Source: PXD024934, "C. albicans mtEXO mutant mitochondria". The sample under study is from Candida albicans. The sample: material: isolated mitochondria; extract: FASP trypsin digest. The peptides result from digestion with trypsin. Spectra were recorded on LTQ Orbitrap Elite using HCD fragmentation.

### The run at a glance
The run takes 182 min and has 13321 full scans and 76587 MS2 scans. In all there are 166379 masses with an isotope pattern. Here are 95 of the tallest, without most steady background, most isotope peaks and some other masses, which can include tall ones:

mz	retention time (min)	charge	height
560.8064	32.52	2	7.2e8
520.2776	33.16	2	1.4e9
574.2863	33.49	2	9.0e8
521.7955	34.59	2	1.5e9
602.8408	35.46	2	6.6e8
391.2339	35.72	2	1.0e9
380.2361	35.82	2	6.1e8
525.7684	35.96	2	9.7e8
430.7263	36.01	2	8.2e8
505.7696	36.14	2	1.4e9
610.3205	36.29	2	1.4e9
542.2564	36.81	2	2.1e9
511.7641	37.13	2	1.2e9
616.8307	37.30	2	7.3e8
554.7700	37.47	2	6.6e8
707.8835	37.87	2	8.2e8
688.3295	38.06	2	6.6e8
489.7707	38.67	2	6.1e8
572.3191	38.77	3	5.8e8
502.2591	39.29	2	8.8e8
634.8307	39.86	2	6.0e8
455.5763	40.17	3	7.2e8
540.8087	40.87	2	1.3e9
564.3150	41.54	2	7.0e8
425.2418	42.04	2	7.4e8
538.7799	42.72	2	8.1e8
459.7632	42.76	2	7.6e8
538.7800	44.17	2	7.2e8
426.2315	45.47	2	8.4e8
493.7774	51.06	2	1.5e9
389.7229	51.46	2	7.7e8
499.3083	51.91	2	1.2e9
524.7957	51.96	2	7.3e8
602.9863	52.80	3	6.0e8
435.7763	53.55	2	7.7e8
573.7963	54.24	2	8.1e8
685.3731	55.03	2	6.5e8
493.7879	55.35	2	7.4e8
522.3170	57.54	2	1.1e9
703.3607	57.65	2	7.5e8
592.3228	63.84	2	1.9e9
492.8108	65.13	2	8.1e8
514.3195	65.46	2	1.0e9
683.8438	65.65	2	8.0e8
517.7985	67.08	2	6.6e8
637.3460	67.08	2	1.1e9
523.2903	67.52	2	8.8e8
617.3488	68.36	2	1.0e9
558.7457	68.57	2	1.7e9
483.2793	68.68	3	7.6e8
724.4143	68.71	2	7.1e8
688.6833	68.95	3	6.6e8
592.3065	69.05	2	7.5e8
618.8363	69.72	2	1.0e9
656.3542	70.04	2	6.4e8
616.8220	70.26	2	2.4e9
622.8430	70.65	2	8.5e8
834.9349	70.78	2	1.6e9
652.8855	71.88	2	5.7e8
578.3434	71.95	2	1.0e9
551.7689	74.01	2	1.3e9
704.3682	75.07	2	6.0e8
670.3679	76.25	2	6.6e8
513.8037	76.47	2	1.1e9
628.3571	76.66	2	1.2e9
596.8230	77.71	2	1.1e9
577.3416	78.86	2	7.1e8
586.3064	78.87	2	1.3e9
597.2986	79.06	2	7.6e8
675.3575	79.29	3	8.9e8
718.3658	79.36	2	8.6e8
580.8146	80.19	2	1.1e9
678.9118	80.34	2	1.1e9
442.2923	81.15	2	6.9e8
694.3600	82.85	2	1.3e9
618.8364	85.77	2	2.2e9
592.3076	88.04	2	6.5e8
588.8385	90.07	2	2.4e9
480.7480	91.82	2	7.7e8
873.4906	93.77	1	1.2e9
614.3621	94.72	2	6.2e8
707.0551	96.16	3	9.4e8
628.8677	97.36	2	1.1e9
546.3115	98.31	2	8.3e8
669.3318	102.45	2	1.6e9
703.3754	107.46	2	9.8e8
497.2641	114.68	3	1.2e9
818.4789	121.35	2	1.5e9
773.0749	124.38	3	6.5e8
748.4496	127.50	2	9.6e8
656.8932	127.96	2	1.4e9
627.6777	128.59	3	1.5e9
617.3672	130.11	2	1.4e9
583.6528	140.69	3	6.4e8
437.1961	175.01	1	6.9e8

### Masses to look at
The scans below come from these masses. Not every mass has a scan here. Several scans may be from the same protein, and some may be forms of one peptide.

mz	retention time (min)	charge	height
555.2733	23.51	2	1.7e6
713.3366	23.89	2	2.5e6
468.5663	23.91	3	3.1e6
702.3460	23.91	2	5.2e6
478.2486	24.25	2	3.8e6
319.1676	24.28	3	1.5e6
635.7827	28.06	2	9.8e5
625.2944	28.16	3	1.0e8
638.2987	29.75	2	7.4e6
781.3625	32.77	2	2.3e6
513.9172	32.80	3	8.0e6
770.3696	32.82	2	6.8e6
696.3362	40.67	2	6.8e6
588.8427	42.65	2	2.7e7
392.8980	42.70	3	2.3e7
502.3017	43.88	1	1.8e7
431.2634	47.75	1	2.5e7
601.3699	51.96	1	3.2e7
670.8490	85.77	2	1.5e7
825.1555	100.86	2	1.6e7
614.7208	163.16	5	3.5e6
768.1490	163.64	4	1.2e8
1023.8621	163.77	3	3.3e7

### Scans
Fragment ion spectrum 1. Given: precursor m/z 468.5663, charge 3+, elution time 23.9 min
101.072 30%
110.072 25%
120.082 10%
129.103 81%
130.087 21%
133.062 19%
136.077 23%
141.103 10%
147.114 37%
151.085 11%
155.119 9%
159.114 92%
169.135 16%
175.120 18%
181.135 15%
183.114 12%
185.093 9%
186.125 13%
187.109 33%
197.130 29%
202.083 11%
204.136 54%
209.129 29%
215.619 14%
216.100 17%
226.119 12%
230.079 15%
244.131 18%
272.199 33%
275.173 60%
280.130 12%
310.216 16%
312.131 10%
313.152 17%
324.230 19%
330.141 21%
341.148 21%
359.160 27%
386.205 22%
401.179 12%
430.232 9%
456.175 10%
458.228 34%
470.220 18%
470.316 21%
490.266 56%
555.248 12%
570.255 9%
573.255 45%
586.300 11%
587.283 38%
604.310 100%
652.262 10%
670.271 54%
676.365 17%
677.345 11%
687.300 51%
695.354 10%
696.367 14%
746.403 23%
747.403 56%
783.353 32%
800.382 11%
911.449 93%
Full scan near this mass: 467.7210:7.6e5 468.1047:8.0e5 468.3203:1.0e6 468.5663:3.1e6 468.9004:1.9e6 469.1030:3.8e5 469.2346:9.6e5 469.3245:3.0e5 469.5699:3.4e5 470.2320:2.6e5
Shortlist:
- KDDVDNINSQAGK (confidence 99%)
Protein: Asr1p (ASR1, A0A1D8PEZ0)
Interpreted peaks:
- 147.114: y1
- 204.136: y2
- 275.173: y3
- 490.266: y5
- 604.310: y6
- 244.131: b2
- 359.160: b3
- 458.228: b4
- 573.255: b5
- 687.300: b6
- 800.382: b7
- 129.103: y1-H2O
- 130.087: y1-NH3
- 186.125: y2-H2O
- 187.109: y2-NH3
- 386.205: y4-NH3
- 586.300: y6-H2O
- 587.283: y6-NH3
- 226.119: b2-H2O
- 341.148: b3-H2O
- 555.248: b5-H2O
- 670.271: b6-NH3
- 783.353: b7-NH3
- 430.232: a4
- 202.083: int. NS
- 216.100: int. SQ
- 230.079: int. DN
- 312.131: int. NSQ-H2O
- 330.141: int. NSQ
- 401.179: int. NSQA
- 101.072: imm Q

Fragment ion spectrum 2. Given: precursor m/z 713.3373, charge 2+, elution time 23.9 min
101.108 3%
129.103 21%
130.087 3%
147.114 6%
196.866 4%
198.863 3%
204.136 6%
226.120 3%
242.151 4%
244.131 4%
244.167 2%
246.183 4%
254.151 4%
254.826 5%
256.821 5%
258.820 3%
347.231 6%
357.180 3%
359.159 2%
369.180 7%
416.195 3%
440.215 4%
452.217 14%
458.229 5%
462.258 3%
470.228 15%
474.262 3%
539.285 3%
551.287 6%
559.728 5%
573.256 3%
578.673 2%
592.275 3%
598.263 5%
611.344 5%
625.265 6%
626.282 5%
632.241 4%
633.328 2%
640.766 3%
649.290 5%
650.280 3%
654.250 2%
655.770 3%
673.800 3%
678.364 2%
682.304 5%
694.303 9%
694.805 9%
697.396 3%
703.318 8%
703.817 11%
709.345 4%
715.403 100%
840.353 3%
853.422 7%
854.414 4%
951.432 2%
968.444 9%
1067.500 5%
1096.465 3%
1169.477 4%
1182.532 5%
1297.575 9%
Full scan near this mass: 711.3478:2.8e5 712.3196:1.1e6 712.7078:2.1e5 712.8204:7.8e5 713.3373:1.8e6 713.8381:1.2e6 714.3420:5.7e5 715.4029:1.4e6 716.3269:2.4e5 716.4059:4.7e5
Shortlist: unidentified

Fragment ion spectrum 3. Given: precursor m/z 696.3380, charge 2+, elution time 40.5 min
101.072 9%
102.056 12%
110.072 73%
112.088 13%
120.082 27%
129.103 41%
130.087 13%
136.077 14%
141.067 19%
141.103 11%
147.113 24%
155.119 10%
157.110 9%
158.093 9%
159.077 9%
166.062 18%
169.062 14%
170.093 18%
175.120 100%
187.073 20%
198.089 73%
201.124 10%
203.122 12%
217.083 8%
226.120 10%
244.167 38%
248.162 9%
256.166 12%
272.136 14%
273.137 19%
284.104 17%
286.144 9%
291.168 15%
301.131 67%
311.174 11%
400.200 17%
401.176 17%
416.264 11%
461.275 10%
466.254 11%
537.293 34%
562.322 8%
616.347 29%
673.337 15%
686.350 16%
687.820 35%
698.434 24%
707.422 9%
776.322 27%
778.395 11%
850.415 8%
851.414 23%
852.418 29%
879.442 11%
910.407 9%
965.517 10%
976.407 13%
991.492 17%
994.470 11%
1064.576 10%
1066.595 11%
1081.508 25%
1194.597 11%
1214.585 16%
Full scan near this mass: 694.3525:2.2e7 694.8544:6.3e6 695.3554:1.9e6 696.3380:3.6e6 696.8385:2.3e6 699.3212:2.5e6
Shortlist:
- RDEPYDAELQR (confidence 99%)
Protein: Epsin (ENT2, A0A1D8PGB7)
Interpreted peaks:
- 175.120: y1
- 416.264: y3
- 616.347: y5
- 991.492: y8
- 272.136: b2
- 401.176: b3
- 776.322: b6
- 976.407: b8
- 157.110: y1-H2O
- 158.093: y1-NH3
- 687.820: parent-NH3^2
- 101.072: imm Q
- 102.056: imm E
- 112.088: imm R-NH3
- 136.077: imm Y

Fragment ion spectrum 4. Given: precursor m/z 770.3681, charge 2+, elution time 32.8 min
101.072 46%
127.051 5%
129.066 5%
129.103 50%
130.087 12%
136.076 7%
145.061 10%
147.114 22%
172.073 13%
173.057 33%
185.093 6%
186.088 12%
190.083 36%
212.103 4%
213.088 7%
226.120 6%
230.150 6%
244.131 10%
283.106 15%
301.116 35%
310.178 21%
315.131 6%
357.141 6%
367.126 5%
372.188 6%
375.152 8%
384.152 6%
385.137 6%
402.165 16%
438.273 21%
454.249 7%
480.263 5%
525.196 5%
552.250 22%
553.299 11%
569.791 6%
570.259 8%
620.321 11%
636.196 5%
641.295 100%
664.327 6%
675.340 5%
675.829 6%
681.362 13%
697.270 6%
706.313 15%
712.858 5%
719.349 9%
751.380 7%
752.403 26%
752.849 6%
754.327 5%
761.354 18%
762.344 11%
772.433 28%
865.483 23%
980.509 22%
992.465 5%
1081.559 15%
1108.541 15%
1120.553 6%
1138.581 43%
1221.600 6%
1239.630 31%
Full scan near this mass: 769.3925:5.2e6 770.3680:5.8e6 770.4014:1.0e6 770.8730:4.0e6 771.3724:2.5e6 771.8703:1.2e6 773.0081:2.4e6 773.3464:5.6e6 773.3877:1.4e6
Shortlist:
- DGQTGTDLAQDKYK (confidence 90%)
Protein: Asr1p (ASR1, A0A1D8PEZ0)
Interpreted peaks:
- 147.114: y1
- 310.178: y2
- 438.273: y3
- 553.299: y4
- 681.362: y5
- 752.403: y6
- 865.483: y7
- 980.509: y8
- 1081.559: y9
- 1138.581: y10
- 569.791: y10^2
- 1239.630: y11
- 620.321: y11^2
- 712.858: y13^2
- 173.057: b2
- 301.116: b3
- 402.165: b4
- 129.103: y1-H2O
- 130.087: y1-NH3
- 675.340: y12-H2O^2
- 675.829: y12-NH3^2
- 283.106: b3-H2O
- 384.152: b4-H2O
- 385.137: b4-NH3
- 145.061: a2
- 186.088: int. GQ
- 244.131: int. DK
- 315.131: int. AQD
- 372.188: int. QDK
- 375.152: int. TGTD
- 101.072: imm Q
- 136.076: imm Y

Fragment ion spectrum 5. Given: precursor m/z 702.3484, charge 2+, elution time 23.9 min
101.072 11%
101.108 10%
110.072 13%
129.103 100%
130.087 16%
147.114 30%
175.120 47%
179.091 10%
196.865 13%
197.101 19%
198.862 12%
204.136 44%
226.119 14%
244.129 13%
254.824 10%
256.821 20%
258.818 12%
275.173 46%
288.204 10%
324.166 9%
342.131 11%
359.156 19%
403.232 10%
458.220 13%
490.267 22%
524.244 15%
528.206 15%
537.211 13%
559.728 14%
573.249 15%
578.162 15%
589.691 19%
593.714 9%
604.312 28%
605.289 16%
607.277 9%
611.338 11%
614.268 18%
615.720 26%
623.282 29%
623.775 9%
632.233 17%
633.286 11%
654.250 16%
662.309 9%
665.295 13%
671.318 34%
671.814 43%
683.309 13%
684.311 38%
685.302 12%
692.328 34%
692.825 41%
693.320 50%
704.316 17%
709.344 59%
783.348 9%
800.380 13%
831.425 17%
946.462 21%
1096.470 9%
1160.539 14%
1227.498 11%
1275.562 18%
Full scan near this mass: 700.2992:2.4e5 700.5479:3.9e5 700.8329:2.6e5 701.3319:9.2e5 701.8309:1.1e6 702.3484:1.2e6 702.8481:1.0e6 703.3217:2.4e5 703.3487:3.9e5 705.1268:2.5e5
Same neutral mass as scan 1, at another charge and at about the same time. The peaks in common include scan 1's b4, b5, b7, y1, y2, y3, y5 and y6.
Shortlist:
- KDDVDNINSQAGK (confidence 99%)
Protein: Asr1p (ASR1, A0A1D8PEZ0)
Interpreted peaks:
- 147.114: y1
- 204.136: y2
- 275.173: y3
- 403.232: y4
- 490.267: y5
- 604.312: y6
- 831.425: y8
- 946.462: y9
- 1160.539: y11
- 1275.562: y12
- 244.129: b2
- 359.156: b3
- 458.220: b4
- 573.249: b5
- 800.380: b7
- 129.103: y1-H2O
- 130.087: y1-NH3
- 226.119: b2-H2O
- 342.131: b3-NH3
- 783.348: b7-NH3
- 101.108: a1
- 101.072: imm Q

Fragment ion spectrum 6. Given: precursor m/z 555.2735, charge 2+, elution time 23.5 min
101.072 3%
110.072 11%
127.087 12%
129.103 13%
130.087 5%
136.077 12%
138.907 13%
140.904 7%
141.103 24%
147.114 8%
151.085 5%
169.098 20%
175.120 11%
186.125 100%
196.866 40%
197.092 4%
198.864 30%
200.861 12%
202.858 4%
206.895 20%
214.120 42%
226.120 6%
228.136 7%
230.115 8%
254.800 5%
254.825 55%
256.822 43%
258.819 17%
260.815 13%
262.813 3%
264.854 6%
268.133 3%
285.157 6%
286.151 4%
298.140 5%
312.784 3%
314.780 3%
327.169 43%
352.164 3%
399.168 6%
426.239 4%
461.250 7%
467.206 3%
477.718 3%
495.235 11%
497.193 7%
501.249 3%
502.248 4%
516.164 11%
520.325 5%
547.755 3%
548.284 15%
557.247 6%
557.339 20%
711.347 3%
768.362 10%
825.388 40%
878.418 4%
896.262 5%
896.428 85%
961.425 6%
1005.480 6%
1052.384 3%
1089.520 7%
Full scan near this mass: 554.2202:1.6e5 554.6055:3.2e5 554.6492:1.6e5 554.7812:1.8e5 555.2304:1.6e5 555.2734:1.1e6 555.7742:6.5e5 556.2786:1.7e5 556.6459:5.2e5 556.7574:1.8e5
Shortlist:
- NVAGGYSSAQR (confidence 99%)
Protein: Epsin (ENT2, A0A1D8PGB7)
Interpreted peaks:
- 175.120: y1
- 461.250: y4
- 548.284: y5
- 711.347: y6
- 768.362: y7
- 825.388: y8
- 896.428: y9
- 214.120: b2
- 285.157: b3
- 286.151: y2-NH3
- 878.418: y9-H2O
- 197.092: b2-NH3
- 268.133: b3-NH3
- 186.125: a2
- 228.136: int. VAG
- 101.072: imm Q
- 136.077: imm Y

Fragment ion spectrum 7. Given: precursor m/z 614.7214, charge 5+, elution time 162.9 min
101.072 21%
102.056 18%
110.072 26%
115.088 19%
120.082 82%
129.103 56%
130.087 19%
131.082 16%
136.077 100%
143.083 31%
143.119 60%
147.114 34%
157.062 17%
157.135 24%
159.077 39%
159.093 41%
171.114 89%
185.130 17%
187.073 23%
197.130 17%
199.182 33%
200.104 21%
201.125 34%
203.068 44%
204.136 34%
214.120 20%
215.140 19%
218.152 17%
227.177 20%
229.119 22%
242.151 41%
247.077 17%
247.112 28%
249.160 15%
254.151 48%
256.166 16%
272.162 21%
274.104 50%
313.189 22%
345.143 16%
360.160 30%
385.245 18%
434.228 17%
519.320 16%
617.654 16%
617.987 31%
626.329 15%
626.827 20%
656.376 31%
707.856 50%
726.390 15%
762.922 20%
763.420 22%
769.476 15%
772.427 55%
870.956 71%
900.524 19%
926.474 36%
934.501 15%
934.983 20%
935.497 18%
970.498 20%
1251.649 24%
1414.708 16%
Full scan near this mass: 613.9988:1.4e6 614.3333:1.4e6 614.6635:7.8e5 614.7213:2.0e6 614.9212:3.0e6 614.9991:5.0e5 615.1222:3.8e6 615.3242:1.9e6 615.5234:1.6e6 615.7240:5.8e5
Shortlist:
- GTIIMDLLSDAAQSETWSHIKPQLTEGK (confidence 40%)
Interpreted peaks:
- 147.114: y1
- 204.136: y2
- 434.228: y4
- 772.427: y7
- 900.524: y8
- 762.922: y13^2
- 870.956: y15^2
- 934.983: y16^2
- 970.498: y17^2
- 159.077: b2
- 272.162: b3
- 385.245: b4
- 129.103: y1-H2O
- 130.087: y1-NH3
- 926.474: y16-NH3^2
- 254.151: b3-H2O
- 726.390: b7-H2O
- 131.082: a2
- 274.104: int. SDA
- 345.143: int. QSE
- 360.160: int. IMD
- 101.072: imm Q
- 102.056: imm E
- 110.072: imm H
- 159.093: imm W
- 763.420: y13^2 isotope

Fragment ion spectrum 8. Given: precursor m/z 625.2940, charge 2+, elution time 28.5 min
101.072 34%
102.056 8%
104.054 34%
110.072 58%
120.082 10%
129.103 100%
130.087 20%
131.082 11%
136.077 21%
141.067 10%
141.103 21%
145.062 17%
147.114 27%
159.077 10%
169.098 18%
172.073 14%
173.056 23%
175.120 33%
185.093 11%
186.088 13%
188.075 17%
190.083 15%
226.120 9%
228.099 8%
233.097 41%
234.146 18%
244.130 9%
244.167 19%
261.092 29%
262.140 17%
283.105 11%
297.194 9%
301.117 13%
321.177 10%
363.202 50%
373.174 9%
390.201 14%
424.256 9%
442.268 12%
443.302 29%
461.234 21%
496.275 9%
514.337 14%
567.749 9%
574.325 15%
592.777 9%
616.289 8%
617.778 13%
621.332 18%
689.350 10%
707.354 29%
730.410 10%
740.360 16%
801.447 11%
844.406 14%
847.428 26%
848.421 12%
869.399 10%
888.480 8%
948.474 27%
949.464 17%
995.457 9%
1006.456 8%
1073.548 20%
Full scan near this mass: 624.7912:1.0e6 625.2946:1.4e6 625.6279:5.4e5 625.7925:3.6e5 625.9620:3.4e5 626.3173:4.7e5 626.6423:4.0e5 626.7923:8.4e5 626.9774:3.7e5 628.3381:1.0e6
Shortlist:
- DGQTGTDLAQDK picked at isotope +1 (confidence 99%)
Protein: Asr1p (ASR1, A0A1D8PEZ0)
Interpreted peaks:
- 147.114: y1
- 262.140: y2
- 390.201: y3
- 461.234: y4
- 574.325: y5
- 689.350: y6
- 847.428: y8
- 948.474: y9
- 173.056: b2
- 301.117: b3
- 129.103: y1-H2O
- 130.087: y1-NH3
- 244.130: y2-H2O
- 373.174: y3-NH3
- 283.105: b3-H2O
- 145.062: a2
- 616.289: parent-NH3^2
- 101.072: imm Q

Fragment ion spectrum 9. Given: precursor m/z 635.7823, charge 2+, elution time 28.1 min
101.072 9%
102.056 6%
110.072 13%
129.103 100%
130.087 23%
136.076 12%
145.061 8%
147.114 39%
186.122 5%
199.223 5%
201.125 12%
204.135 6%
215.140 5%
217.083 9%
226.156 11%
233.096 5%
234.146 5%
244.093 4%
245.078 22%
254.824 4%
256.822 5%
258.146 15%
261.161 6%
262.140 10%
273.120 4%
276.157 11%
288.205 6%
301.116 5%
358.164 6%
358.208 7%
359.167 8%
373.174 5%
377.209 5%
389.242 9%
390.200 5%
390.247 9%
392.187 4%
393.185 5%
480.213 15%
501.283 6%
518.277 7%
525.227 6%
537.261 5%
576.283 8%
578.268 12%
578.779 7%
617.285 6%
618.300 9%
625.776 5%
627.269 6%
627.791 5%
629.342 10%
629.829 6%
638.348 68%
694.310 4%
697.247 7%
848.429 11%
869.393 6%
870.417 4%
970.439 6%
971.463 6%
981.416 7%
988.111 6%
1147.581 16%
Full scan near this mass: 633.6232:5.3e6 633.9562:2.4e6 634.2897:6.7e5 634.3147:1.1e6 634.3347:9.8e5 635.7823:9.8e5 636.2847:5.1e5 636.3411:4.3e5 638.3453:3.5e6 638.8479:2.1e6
Against scan 4, the neutral mass is about 269.17 Da lighter. Recurring here: scan 4's b3 and y1. Moved by the same mass, divided by the ion's charge: that scan's y10 to 869.393 (y8 here), y11 to 970.439 (y9 here), y13^2 to 578.268 (y11^2 here).
Shortlist:
- DGQTGTDLAQDK with a sodium ion in place of a proton (+21.982 Da) (unlocalised) (confidence 90%)
Protein: Asr1p (ASR1, A0A1D8PEZ0)
Interpreted peaks:
- 147.114: y1
- 262.140: y2
- 390.200: y3
- 869.393: y8
- 970.439: y9
- 578.268: y11^2
- 301.116: b3
- 697.247: b7
- 129.103: y1-H2O
- 130.087: y1-NH3
- 373.174: y3-NH3
- 694.310: y6-NH3
- 145.061: a2
- 273.120: a3
- 627.269: parent-NH3^2
- 101.072: imm Q

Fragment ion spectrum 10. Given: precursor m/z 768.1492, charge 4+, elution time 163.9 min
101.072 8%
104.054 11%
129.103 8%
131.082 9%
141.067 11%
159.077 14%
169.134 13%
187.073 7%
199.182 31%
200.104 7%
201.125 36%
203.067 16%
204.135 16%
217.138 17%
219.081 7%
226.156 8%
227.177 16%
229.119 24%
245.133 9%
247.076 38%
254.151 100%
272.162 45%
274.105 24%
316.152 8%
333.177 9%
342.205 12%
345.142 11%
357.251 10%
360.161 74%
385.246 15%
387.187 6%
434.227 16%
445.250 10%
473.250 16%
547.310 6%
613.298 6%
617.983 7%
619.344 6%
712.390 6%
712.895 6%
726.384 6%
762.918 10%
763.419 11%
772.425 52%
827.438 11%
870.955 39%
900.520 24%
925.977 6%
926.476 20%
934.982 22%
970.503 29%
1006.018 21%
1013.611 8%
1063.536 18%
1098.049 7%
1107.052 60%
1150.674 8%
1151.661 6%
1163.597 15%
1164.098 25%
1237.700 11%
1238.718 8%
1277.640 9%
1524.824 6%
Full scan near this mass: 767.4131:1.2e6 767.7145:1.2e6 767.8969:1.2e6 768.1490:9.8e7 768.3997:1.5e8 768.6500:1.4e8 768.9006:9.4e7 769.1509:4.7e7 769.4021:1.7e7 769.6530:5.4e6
Shortlist:
- GTIIMDLLSDAAQSETWSHIKPQLTEGK (confidence 75%)
Interpreted peaks:
- 204.135: y2
- 333.177: y3
- 434.227: y4
- 547.310: y5
- 772.425: y7
- 900.520: y8
- 1013.611: y9
- 1150.674: y10
- 1237.700: y11
- 712.390: y12^2
- 1524.824: y13
- 762.918: y13^2
- 827.438: y14^2
- 870.955: y15^2
- 934.982: y16^2
- 970.503: y17^2
- 1006.018: y18^2
- 1063.536: y19^2
- 1107.052: y20^2
- 1163.597: y21^2
- 1277.640: y23^2
- 159.077: b2
- 272.162: b3
- 385.246: b4
- 129.103: y1-H2O
- 316.152: y3-NH3
- 925.977: y16-H2O^2
- 926.476: y16-NH3^2
- 1098.049: y20-H2O^2
- 141.067: b2-H2O
- 254.151: b3-H2O
- 726.384: b7-H2O
- 131.082: a2
- 357.251: a4
- 187.073: int. DA
- 199.182: int. II-CO
- 200.104: int. AQ
- 201.125: int. LS
- 203.067: int. SD
- 217.138: int. IM-CO
- 219.081: int. MD-CO
- 226.156: int. KP
- 227.177: int. II
- 229.119: int. DL
- 245.133: int. IM
- 247.076: int. MD
- 274.105: int. SDA
- 342.205: int. DLL
- 345.142: int. QSE
- 360.161: int. IMD
- 387.187: int. LSDA
- 101.072: imm Q
- 104.054: imm M
- 712.895: y12^2 isotope
- 763.419: y13^2 isotope
- 1164.098: y21^2 isotope

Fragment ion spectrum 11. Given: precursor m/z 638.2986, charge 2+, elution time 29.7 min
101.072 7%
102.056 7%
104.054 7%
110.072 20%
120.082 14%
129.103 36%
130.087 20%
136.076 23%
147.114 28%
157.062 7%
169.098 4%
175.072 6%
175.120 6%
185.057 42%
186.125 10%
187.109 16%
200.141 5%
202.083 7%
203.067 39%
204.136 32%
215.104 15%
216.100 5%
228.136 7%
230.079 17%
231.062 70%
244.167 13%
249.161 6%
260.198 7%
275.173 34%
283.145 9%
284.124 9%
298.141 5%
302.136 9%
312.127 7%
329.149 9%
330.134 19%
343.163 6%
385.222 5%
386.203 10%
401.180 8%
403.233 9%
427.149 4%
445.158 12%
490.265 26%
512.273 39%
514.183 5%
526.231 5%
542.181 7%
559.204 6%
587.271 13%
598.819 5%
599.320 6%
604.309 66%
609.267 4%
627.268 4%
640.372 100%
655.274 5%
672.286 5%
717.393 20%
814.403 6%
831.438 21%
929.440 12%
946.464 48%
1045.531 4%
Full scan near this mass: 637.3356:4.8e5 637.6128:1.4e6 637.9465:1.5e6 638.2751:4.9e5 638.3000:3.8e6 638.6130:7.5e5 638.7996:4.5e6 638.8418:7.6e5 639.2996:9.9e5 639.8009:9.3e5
Compared with scan 1, this peptide measures about 128.09 Da lighter. Shared peaks include that scan's y1, y2, y3, y5 and y6. Moved by the same mass: scan 1's b3 to 231.062 (b2 here), b4 to 330.134 (b3 here), b5 to 445.158 (b4 here), b6 to 559.204 (b5 here), b7 to 672.286 (b6 here).
Shortlist:
- DDVDNINSQAGK (confidence 99%)
Protein: Asr1p (ASR1, A0A1D8PEZ0)
Interpreted peaks:
- 147.114: y1
- 204.136: y2
- 275.173: y3
- 403.233: y4
- 490.265: y5
- 604.309: y6
- 717.393: y7
- 831.438: y8
- 946.464: y9
- 1045.531: y10
- 231.062: b2
- 330.134: b3
- 445.158: b4
- 559.204: b5
- 672.286: b6
- 129.103: y1-H2O
- 130.087: y1-NH3
- 186.125: y2-H2O
- 187.109: y2-NH3
- 385.222: y4-H2O
- 386.203: y4-NH3
- 814.403: y8-NH3
- 929.440: y9-NH3
- 427.149: b4-H2O
- 542.181: b5-NH3
- 203.067: a2
- 302.136: a3
- 200.141: int. NI-CO
- 202.083: int. NS
- 215.104: int. DV
- 216.100: int. SQ
- 228.136: int. NI
- 230.079: int. DN
- 329.149: int. VDN
- 343.163: int. DNI
- 401.180: int. NSQA
- 101.072: imm Q

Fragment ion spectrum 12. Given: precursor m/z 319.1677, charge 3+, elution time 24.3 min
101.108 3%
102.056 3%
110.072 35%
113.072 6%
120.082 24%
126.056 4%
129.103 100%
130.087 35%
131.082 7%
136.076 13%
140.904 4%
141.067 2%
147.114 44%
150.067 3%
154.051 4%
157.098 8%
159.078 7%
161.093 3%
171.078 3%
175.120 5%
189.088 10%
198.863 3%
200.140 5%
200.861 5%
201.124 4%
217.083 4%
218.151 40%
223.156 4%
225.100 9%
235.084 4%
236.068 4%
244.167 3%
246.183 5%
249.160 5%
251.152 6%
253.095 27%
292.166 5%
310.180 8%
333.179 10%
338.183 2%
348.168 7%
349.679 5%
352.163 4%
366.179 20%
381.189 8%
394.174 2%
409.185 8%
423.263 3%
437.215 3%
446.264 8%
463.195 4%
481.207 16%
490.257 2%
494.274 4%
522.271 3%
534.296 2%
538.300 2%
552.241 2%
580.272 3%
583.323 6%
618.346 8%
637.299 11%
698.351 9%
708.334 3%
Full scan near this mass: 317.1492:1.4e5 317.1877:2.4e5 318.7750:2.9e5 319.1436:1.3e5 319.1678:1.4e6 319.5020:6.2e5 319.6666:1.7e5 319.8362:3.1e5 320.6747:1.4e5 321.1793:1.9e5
Shortlist:
- TGVDHLDAK (confidence 99%)
Protein: Asr1p (ASR1, A0A1D8PEZ0)
Interpreted peaks:
- 147.114: y1
- 218.151: y2
- 333.179: y3
- 446.264: y4
- 583.323: y5
- 292.166: y5^2
- 698.351: y6
- 349.679: y6^2
- 159.078: b2
- 129.103: y1-H2O
- 130.087: y1-NH3
- 200.140: y2-H2O
- 201.124: y2-NH3
- 141.067: b2-H2O
- 131.082: a2
- 352.163: int. VDH
- 366.179: int. DHL
- 409.185: int. GVDH
- 437.215: int. HLDA
- 481.207: int. DHLD
- 101.108: imm K
- 110.072: imm H

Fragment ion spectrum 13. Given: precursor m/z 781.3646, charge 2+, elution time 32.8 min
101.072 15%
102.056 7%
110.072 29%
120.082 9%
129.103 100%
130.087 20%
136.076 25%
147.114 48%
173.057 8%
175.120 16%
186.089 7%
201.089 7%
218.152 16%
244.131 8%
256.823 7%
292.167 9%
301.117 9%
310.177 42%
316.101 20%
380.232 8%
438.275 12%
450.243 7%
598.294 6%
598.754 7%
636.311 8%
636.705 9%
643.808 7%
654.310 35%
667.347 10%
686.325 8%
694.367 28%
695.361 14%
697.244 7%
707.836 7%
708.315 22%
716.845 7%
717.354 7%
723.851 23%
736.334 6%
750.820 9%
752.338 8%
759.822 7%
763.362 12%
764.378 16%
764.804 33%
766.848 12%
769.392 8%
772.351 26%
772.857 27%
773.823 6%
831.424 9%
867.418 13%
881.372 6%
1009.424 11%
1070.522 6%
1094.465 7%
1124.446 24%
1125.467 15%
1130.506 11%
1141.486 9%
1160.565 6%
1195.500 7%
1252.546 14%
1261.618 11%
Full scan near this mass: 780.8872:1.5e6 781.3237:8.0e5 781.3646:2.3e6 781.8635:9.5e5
Against scan 4, the neutral mass is about 21.99 Da heavier. The peaks in common include scan 4's b2, b3, y1, y2 and y3. Moved by the same mass, divided by the ion's charge: that scan's y10 to 1160.565, y11 to 1261.618, y13^2 to 723.851.
Shortlist:
- DGQTGTDLAQDKYK with a sodium ion in place of a proton (+21.982 Da) (unlocalised) (confidence 90%)
Protein: Asr1p (ASR1, A0A1D8PEZ0)
Interpreted peaks:
- 147.114: y1
- 310.177: y2
- 438.275: y3
- 1160.565: y10
- 1261.618: y11
- 723.851: y13^2
- 173.057: b2
- 301.117: b3
- 697.244: b7
- 881.372: b9
- 1009.424: b10
- 1124.446: b11
- 1252.546: b12
- 708.315: b13^2
- 129.103: y1-H2O
- 130.087: y1-NH3
- 292.167: y2-H2O
- 686.325: y12-H2O^2
- 772.351: parent-H2O^2
- 772.857: parent-NH3^2
- 101.072: imm Q
- 136.076: imm Y

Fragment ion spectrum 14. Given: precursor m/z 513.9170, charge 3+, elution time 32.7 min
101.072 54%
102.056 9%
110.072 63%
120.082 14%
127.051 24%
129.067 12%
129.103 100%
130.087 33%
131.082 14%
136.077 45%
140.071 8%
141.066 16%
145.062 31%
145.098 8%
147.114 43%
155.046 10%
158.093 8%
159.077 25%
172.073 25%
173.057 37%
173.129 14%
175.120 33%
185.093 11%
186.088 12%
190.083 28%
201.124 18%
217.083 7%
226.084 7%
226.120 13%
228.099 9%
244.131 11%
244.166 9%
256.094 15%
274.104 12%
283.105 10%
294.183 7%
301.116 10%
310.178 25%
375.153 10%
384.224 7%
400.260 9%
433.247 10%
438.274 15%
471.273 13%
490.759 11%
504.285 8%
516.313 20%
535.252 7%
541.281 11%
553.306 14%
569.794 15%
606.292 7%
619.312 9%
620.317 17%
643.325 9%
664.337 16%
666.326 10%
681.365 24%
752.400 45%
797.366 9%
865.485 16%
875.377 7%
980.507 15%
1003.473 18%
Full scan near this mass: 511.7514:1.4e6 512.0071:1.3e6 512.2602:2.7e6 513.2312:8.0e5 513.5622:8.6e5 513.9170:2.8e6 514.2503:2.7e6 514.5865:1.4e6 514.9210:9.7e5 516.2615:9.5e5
The same neutral mass as scan 4, at another charge and at about the same time. Recurring here: scan 4's y3, y4, y5, y6, y7, y8, y10^2 and y11^2.
Shortlist:
- DGQTGTDLAQDKYK (confidence 99%)
Protein: Asr1p (ASR1, A0A1D8PEZ0)
Interpreted peaks:
- 147.114: y1
- 310.178: y2
- 438.274: y3
- 553.306: y4
- 681.365: y5
- 752.400: y6
- 865.485: y7
- 433.247: y7^2
- 980.507: y8
- 490.759: y8^2
- 541.281: y9^2
- 569.794: y10^2
- 620.317: y11^2
- 173.057: b2
- 301.116: b3
- 129.103: y1-H2O
- 130.087: y1-NH3
- 664.337: y5-NH3
- 155.046: b2-H2O
- 283.105: b3-H2O
- 145.062: a2
- 256.094: int. GTD-H2O
- 274.104: int. GTD
- 375.153: int. TGTD
- 535.252: int. QDKY
- 101.072: imm Q
- 136.077: imm Y

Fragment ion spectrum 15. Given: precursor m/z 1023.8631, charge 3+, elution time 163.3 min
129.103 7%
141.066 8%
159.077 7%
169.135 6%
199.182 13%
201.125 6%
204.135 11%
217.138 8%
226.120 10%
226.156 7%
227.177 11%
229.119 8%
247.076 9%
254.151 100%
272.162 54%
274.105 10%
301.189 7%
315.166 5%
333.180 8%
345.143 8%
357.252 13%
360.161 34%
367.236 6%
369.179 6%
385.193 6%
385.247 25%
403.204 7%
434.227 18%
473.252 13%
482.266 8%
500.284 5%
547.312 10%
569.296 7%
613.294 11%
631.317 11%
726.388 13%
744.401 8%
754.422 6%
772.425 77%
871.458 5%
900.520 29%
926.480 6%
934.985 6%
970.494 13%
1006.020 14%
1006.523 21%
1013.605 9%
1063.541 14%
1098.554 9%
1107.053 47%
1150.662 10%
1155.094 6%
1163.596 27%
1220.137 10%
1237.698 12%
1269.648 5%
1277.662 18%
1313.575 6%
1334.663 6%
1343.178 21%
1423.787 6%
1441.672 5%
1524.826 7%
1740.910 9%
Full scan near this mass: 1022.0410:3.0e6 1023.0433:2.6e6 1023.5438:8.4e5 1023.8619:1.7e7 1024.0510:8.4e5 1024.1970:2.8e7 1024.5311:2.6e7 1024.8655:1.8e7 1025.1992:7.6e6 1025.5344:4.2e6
Shortlist:
- GTIIMDLLSDAAQSETWSHIKPQLTEGK (confidence 75%)
Interpreted peaks:
- 204.135: y2
- 333.180: y3
- 434.227: y4
- 547.312: y5
- 772.425: y7
- 900.520: y8
- 1013.605: y9
- 1150.662: y10
- 1237.698: y11
- 1423.787: y12
- 1524.826: y13
- 1740.910: y15
- 934.985: y16^2
- 1006.020: y18^2
- 1063.541: y19^2
- 1107.053: y20^2
- 1163.596: y21^2
- 1220.137: y22^2
- 1277.662: y23^2
- 1343.178: y24^2
- 159.077: b2
- 272.162: b3
- 385.247: b4
- 631.317: b6
- 744.401: b7
- 129.103: y1-H2O
- 315.166: y3-H2O
- 1334.663: y24-NH3^2
- 141.066: b2-H2O
- 254.151: b3-H2O
- 367.236: b4-H2O
- 726.388: b7-H2O
- 357.252: a4
- 199.182: int. II-CO
- 201.125: int. LS
- 226.120: int. PQ
- 226.156: int. KP
- 227.177: int. II
- 229.119: int. DL
- 247.076: int. MD
- 274.105: int. SDA
- 345.143: int. QSE
- 360.161: int. IMD
- 569.296: int. PQLTE
- 1006.523: y18^2 isotope

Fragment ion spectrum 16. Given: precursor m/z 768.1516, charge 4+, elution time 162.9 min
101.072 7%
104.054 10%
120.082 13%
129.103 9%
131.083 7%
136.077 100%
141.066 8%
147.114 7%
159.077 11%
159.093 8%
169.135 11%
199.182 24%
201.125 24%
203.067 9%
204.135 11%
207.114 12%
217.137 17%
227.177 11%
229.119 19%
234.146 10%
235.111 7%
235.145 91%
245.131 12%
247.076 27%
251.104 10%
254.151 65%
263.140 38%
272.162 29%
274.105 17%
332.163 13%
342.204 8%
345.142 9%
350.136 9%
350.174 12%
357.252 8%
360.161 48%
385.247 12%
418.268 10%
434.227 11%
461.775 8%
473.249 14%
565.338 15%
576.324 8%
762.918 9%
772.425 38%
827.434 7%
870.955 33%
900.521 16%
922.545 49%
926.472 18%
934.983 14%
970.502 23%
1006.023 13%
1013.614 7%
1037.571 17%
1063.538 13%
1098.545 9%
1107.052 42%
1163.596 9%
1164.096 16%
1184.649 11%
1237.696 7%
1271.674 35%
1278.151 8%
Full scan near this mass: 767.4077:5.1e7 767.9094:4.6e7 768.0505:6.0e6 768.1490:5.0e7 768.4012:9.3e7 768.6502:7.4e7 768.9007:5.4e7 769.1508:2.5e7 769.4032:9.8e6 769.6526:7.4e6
Shortlist:
- GTIIMDLLSDAAQSETWSHIKPQLTEGK (confidence 75%)
Interpreted peaks:
- 147.114: y1
- 204.135: y2
- 434.227: y4
- 772.425: y7
- 900.521: y8
- 1013.614: y9
- 1237.696: y11
- 762.918: y13^2
- 827.434: y14^2
- 870.955: y15^2
- 934.983: y16^2
- 970.502: y17^2
- 1006.023: y18^2
- 1063.538: y19^2
- 1107.052: y20^2
- 1163.596: y21^2
- 159.077: b2
- 272.162: b3
- 385.247: b4
- 129.103: y1-H2O
- 926.472: y16-NH3^2
- 1098.545: y20-NH3^2
- 141.066: b2-H2O
- 254.151: b3-H2O
- 131.083: a2
- 357.252: a4
- 274.105: int. SDA
- 342.204: int. DLL
- 345.142: int. QSE
- 360.161: int. IMD
- 473.249: int. IIMD
- 101.072: imm Q
- 104.054: imm M
- 159.093: imm W
- 1164.096: y21^2 isotope

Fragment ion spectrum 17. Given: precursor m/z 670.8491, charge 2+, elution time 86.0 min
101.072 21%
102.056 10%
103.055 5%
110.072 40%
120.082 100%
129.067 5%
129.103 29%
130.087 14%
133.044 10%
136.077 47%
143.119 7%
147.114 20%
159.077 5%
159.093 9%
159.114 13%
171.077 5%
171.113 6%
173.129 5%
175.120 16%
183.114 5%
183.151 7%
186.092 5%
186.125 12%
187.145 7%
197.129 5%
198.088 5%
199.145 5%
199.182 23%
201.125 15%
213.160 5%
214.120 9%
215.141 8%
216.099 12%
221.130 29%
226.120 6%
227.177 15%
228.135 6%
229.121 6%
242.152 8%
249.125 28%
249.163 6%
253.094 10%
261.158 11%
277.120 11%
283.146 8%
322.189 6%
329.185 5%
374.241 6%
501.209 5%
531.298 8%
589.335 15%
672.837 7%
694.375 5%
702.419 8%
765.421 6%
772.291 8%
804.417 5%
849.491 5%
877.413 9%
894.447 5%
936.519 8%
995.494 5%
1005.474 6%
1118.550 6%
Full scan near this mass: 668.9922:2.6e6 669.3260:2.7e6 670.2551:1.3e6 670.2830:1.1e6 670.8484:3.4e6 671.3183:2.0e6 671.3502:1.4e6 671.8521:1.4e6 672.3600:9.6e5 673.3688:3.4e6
Shortlist:
- FEQSFISQLNK (confidence 99%)
Protein: Uncharacterized protein (CAALFM_C405620CA, A0A1D8PMD7)
Interpreted peaks:
- 147.114: y1
- 261.158: y2
- 374.241: y3
- 589.335: y5
- 702.419: y6
- 849.491: y7
- 936.519: y8
- 277.120: b2
- 129.103: y1-H2O
- 130.087: y1-NH3
- 249.125: a2
- 329.185: int. ISQ
- 101.072: imm Q
- 102.056: imm E
- 120.082: imm F

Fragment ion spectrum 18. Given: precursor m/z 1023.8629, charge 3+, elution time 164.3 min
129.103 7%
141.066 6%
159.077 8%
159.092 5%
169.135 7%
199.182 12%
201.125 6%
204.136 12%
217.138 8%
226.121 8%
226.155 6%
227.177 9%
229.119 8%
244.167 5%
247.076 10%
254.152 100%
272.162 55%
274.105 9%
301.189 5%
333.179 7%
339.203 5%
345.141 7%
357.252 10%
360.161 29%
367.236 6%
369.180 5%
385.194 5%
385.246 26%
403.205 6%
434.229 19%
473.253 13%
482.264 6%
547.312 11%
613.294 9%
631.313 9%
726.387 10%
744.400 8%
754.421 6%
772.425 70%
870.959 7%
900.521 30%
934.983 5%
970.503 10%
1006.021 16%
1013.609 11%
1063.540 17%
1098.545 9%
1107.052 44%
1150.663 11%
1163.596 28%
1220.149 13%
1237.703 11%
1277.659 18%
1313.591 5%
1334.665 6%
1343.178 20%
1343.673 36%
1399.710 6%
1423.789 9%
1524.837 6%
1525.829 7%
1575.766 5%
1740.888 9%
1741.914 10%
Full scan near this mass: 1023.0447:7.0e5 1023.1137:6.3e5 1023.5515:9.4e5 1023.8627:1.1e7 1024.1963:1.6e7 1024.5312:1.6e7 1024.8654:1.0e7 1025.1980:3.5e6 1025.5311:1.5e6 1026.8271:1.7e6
Shortlist:
- GTIIMDLLSDAAQSETWSHIKPQLTEGK (confidence 75%)
Interpreted peaks:
- 204.136: y2
- 333.179: y3
- 434.229: y4
- 547.312: y5
- 772.425: y7
- 900.521: y8
- 1013.609: y9
- 1150.663: y10
- 1237.703: y11
- 1423.789: y12
- 1524.837: y13
- 1740.888: y15
- 870.959: y15^2
- 934.983: y16^2
- 970.503: y17^2
- 1006.021: y18^2
- 1063.540: y19^2
- 1107.052: y20^2
- 1163.596: y21^2
- 1220.149: y22^2
- 1277.659: y23^2
- 1343.178: y24^2
- 1399.710: y25^2
- 159.077: b2
- 272.162: b3
- 385.246: b4
- 631.313: b6
- 744.400: b7
- 129.103: y1-H2O
- 754.421: y7-H2O
- 1098.545: y20-NH3^2
- 1334.665: y24-NH3^2
- 141.066: b2-H2O
- 254.152: b3-H2O
- 367.236: b4-H2O
- 726.387: b7-H2O
- 244.167: a3
- 357.252: a4
- 199.182: int. II-CO
- 201.125: int. LS
- 226.121: int. PQ
- 226.155: int. KP
- 227.177: int. II
- 229.119: int. DL
- 247.076: int. MD
- 274.105: int. SDA
- 339.203: int. PQL
- 345.141: int. QSE
- 360.161: int. IMD
- 159.092: imm W
- 1343.673: y24^2 isotope
- 1525.829: y13 isotope

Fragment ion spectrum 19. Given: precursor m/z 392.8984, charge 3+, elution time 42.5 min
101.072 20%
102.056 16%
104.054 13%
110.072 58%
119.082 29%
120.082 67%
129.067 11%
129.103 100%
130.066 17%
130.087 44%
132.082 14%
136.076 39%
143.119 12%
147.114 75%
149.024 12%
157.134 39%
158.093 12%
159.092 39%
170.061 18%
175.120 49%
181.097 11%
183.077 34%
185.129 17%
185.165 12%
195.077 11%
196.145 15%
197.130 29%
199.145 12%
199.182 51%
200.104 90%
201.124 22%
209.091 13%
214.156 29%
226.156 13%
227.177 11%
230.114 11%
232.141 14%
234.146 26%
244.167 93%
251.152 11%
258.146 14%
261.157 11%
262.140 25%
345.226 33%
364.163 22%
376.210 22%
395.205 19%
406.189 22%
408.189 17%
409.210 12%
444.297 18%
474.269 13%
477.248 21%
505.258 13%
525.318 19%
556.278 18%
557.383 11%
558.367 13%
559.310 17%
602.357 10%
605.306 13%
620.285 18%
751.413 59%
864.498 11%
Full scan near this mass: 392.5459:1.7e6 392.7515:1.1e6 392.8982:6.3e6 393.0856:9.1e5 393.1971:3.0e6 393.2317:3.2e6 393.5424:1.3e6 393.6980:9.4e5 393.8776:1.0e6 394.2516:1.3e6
Shortlist:
- IAQLPEHLQK (confidence 99%)
Protein: Asr1p (ASR1, A0A1D8PEZ0)
Interpreted peaks:
- 147.114: y1
- 525.318: y4
- 751.413: y6
- 376.210: y6^2
- 864.498: y7
- 185.129: b2
- 129.103: y1-H2O
- 130.087: y1-NH3
- 258.146: y2-NH3
- 157.134: a2
- 364.163: int. PEH
- 477.248: int. LPEH
- 605.306: int. PEHLQ
- 101.072: imm Q
- 102.056: imm E
- 110.072: imm H

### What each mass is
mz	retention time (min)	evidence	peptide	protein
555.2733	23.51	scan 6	NVAGGYSSAQR	ENT2
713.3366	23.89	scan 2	not assigned	-
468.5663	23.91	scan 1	KDDVDNINSQAGK	ASR1
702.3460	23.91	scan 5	KDDVDNINSQAGK	ASR1
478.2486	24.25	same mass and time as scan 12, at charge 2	TGVDHLDAK	ASR1
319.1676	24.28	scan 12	TGVDHLDAK	ASR1
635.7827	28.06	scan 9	DGQTGTDLAQDK with a sodium ion in place of a proton (+21.982 Da) (unlocalised)	ASR1
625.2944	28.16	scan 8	DGQTGTDLAQDK picked at isotope +1	ASR1
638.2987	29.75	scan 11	DDVDNINSQAGK	ASR1
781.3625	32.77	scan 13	DGQTGTDLAQDKYK with a sodium ion in place of a proton (+21.982 Da); the site is not settled	ASR1
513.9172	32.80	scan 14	DGQTGTDLAQDKYK	ASR1
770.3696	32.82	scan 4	DGQTGTDLAQDKYK	ASR1
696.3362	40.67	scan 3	RDEPYDAELQR	ENT2
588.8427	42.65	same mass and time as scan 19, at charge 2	IAQLPEHLQK	ASR1
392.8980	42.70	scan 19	IAQLPEHLQK	ASR1
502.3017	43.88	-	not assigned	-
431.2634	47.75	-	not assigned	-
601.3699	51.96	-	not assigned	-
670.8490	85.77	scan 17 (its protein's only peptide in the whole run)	FEQSFISQLNK	Uncharacterized protein (A0A1D8PMD7) (rests on one peptide)
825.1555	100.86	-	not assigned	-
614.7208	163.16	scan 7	GTIIMDLLSDAAQSETWSHIKPQLTEGK (only a guess)	-
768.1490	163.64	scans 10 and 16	GTIIMDLLSDAAQSETWSHIKPQLTEGK (uncertain)	-
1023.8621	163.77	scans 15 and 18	GTIIMDLLSDAAQSETWSHIKPQLTEGK (uncertain)	-

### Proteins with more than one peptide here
- Scans 1, 4, 5, 8, 9, 11, 12, 13, 14 and 19: 6 peptides of Asr1p (ASR1, A0A1D8PEZ0). These scans cover residues 12-24, 30-43 and 348-366 of its 385 residues.
- Scans 3 and 6: 2 peptides of Epsin (ENT2, A0A1D8PGB7). These scans cover residues 10-20 and 181-191 of its 522 residues.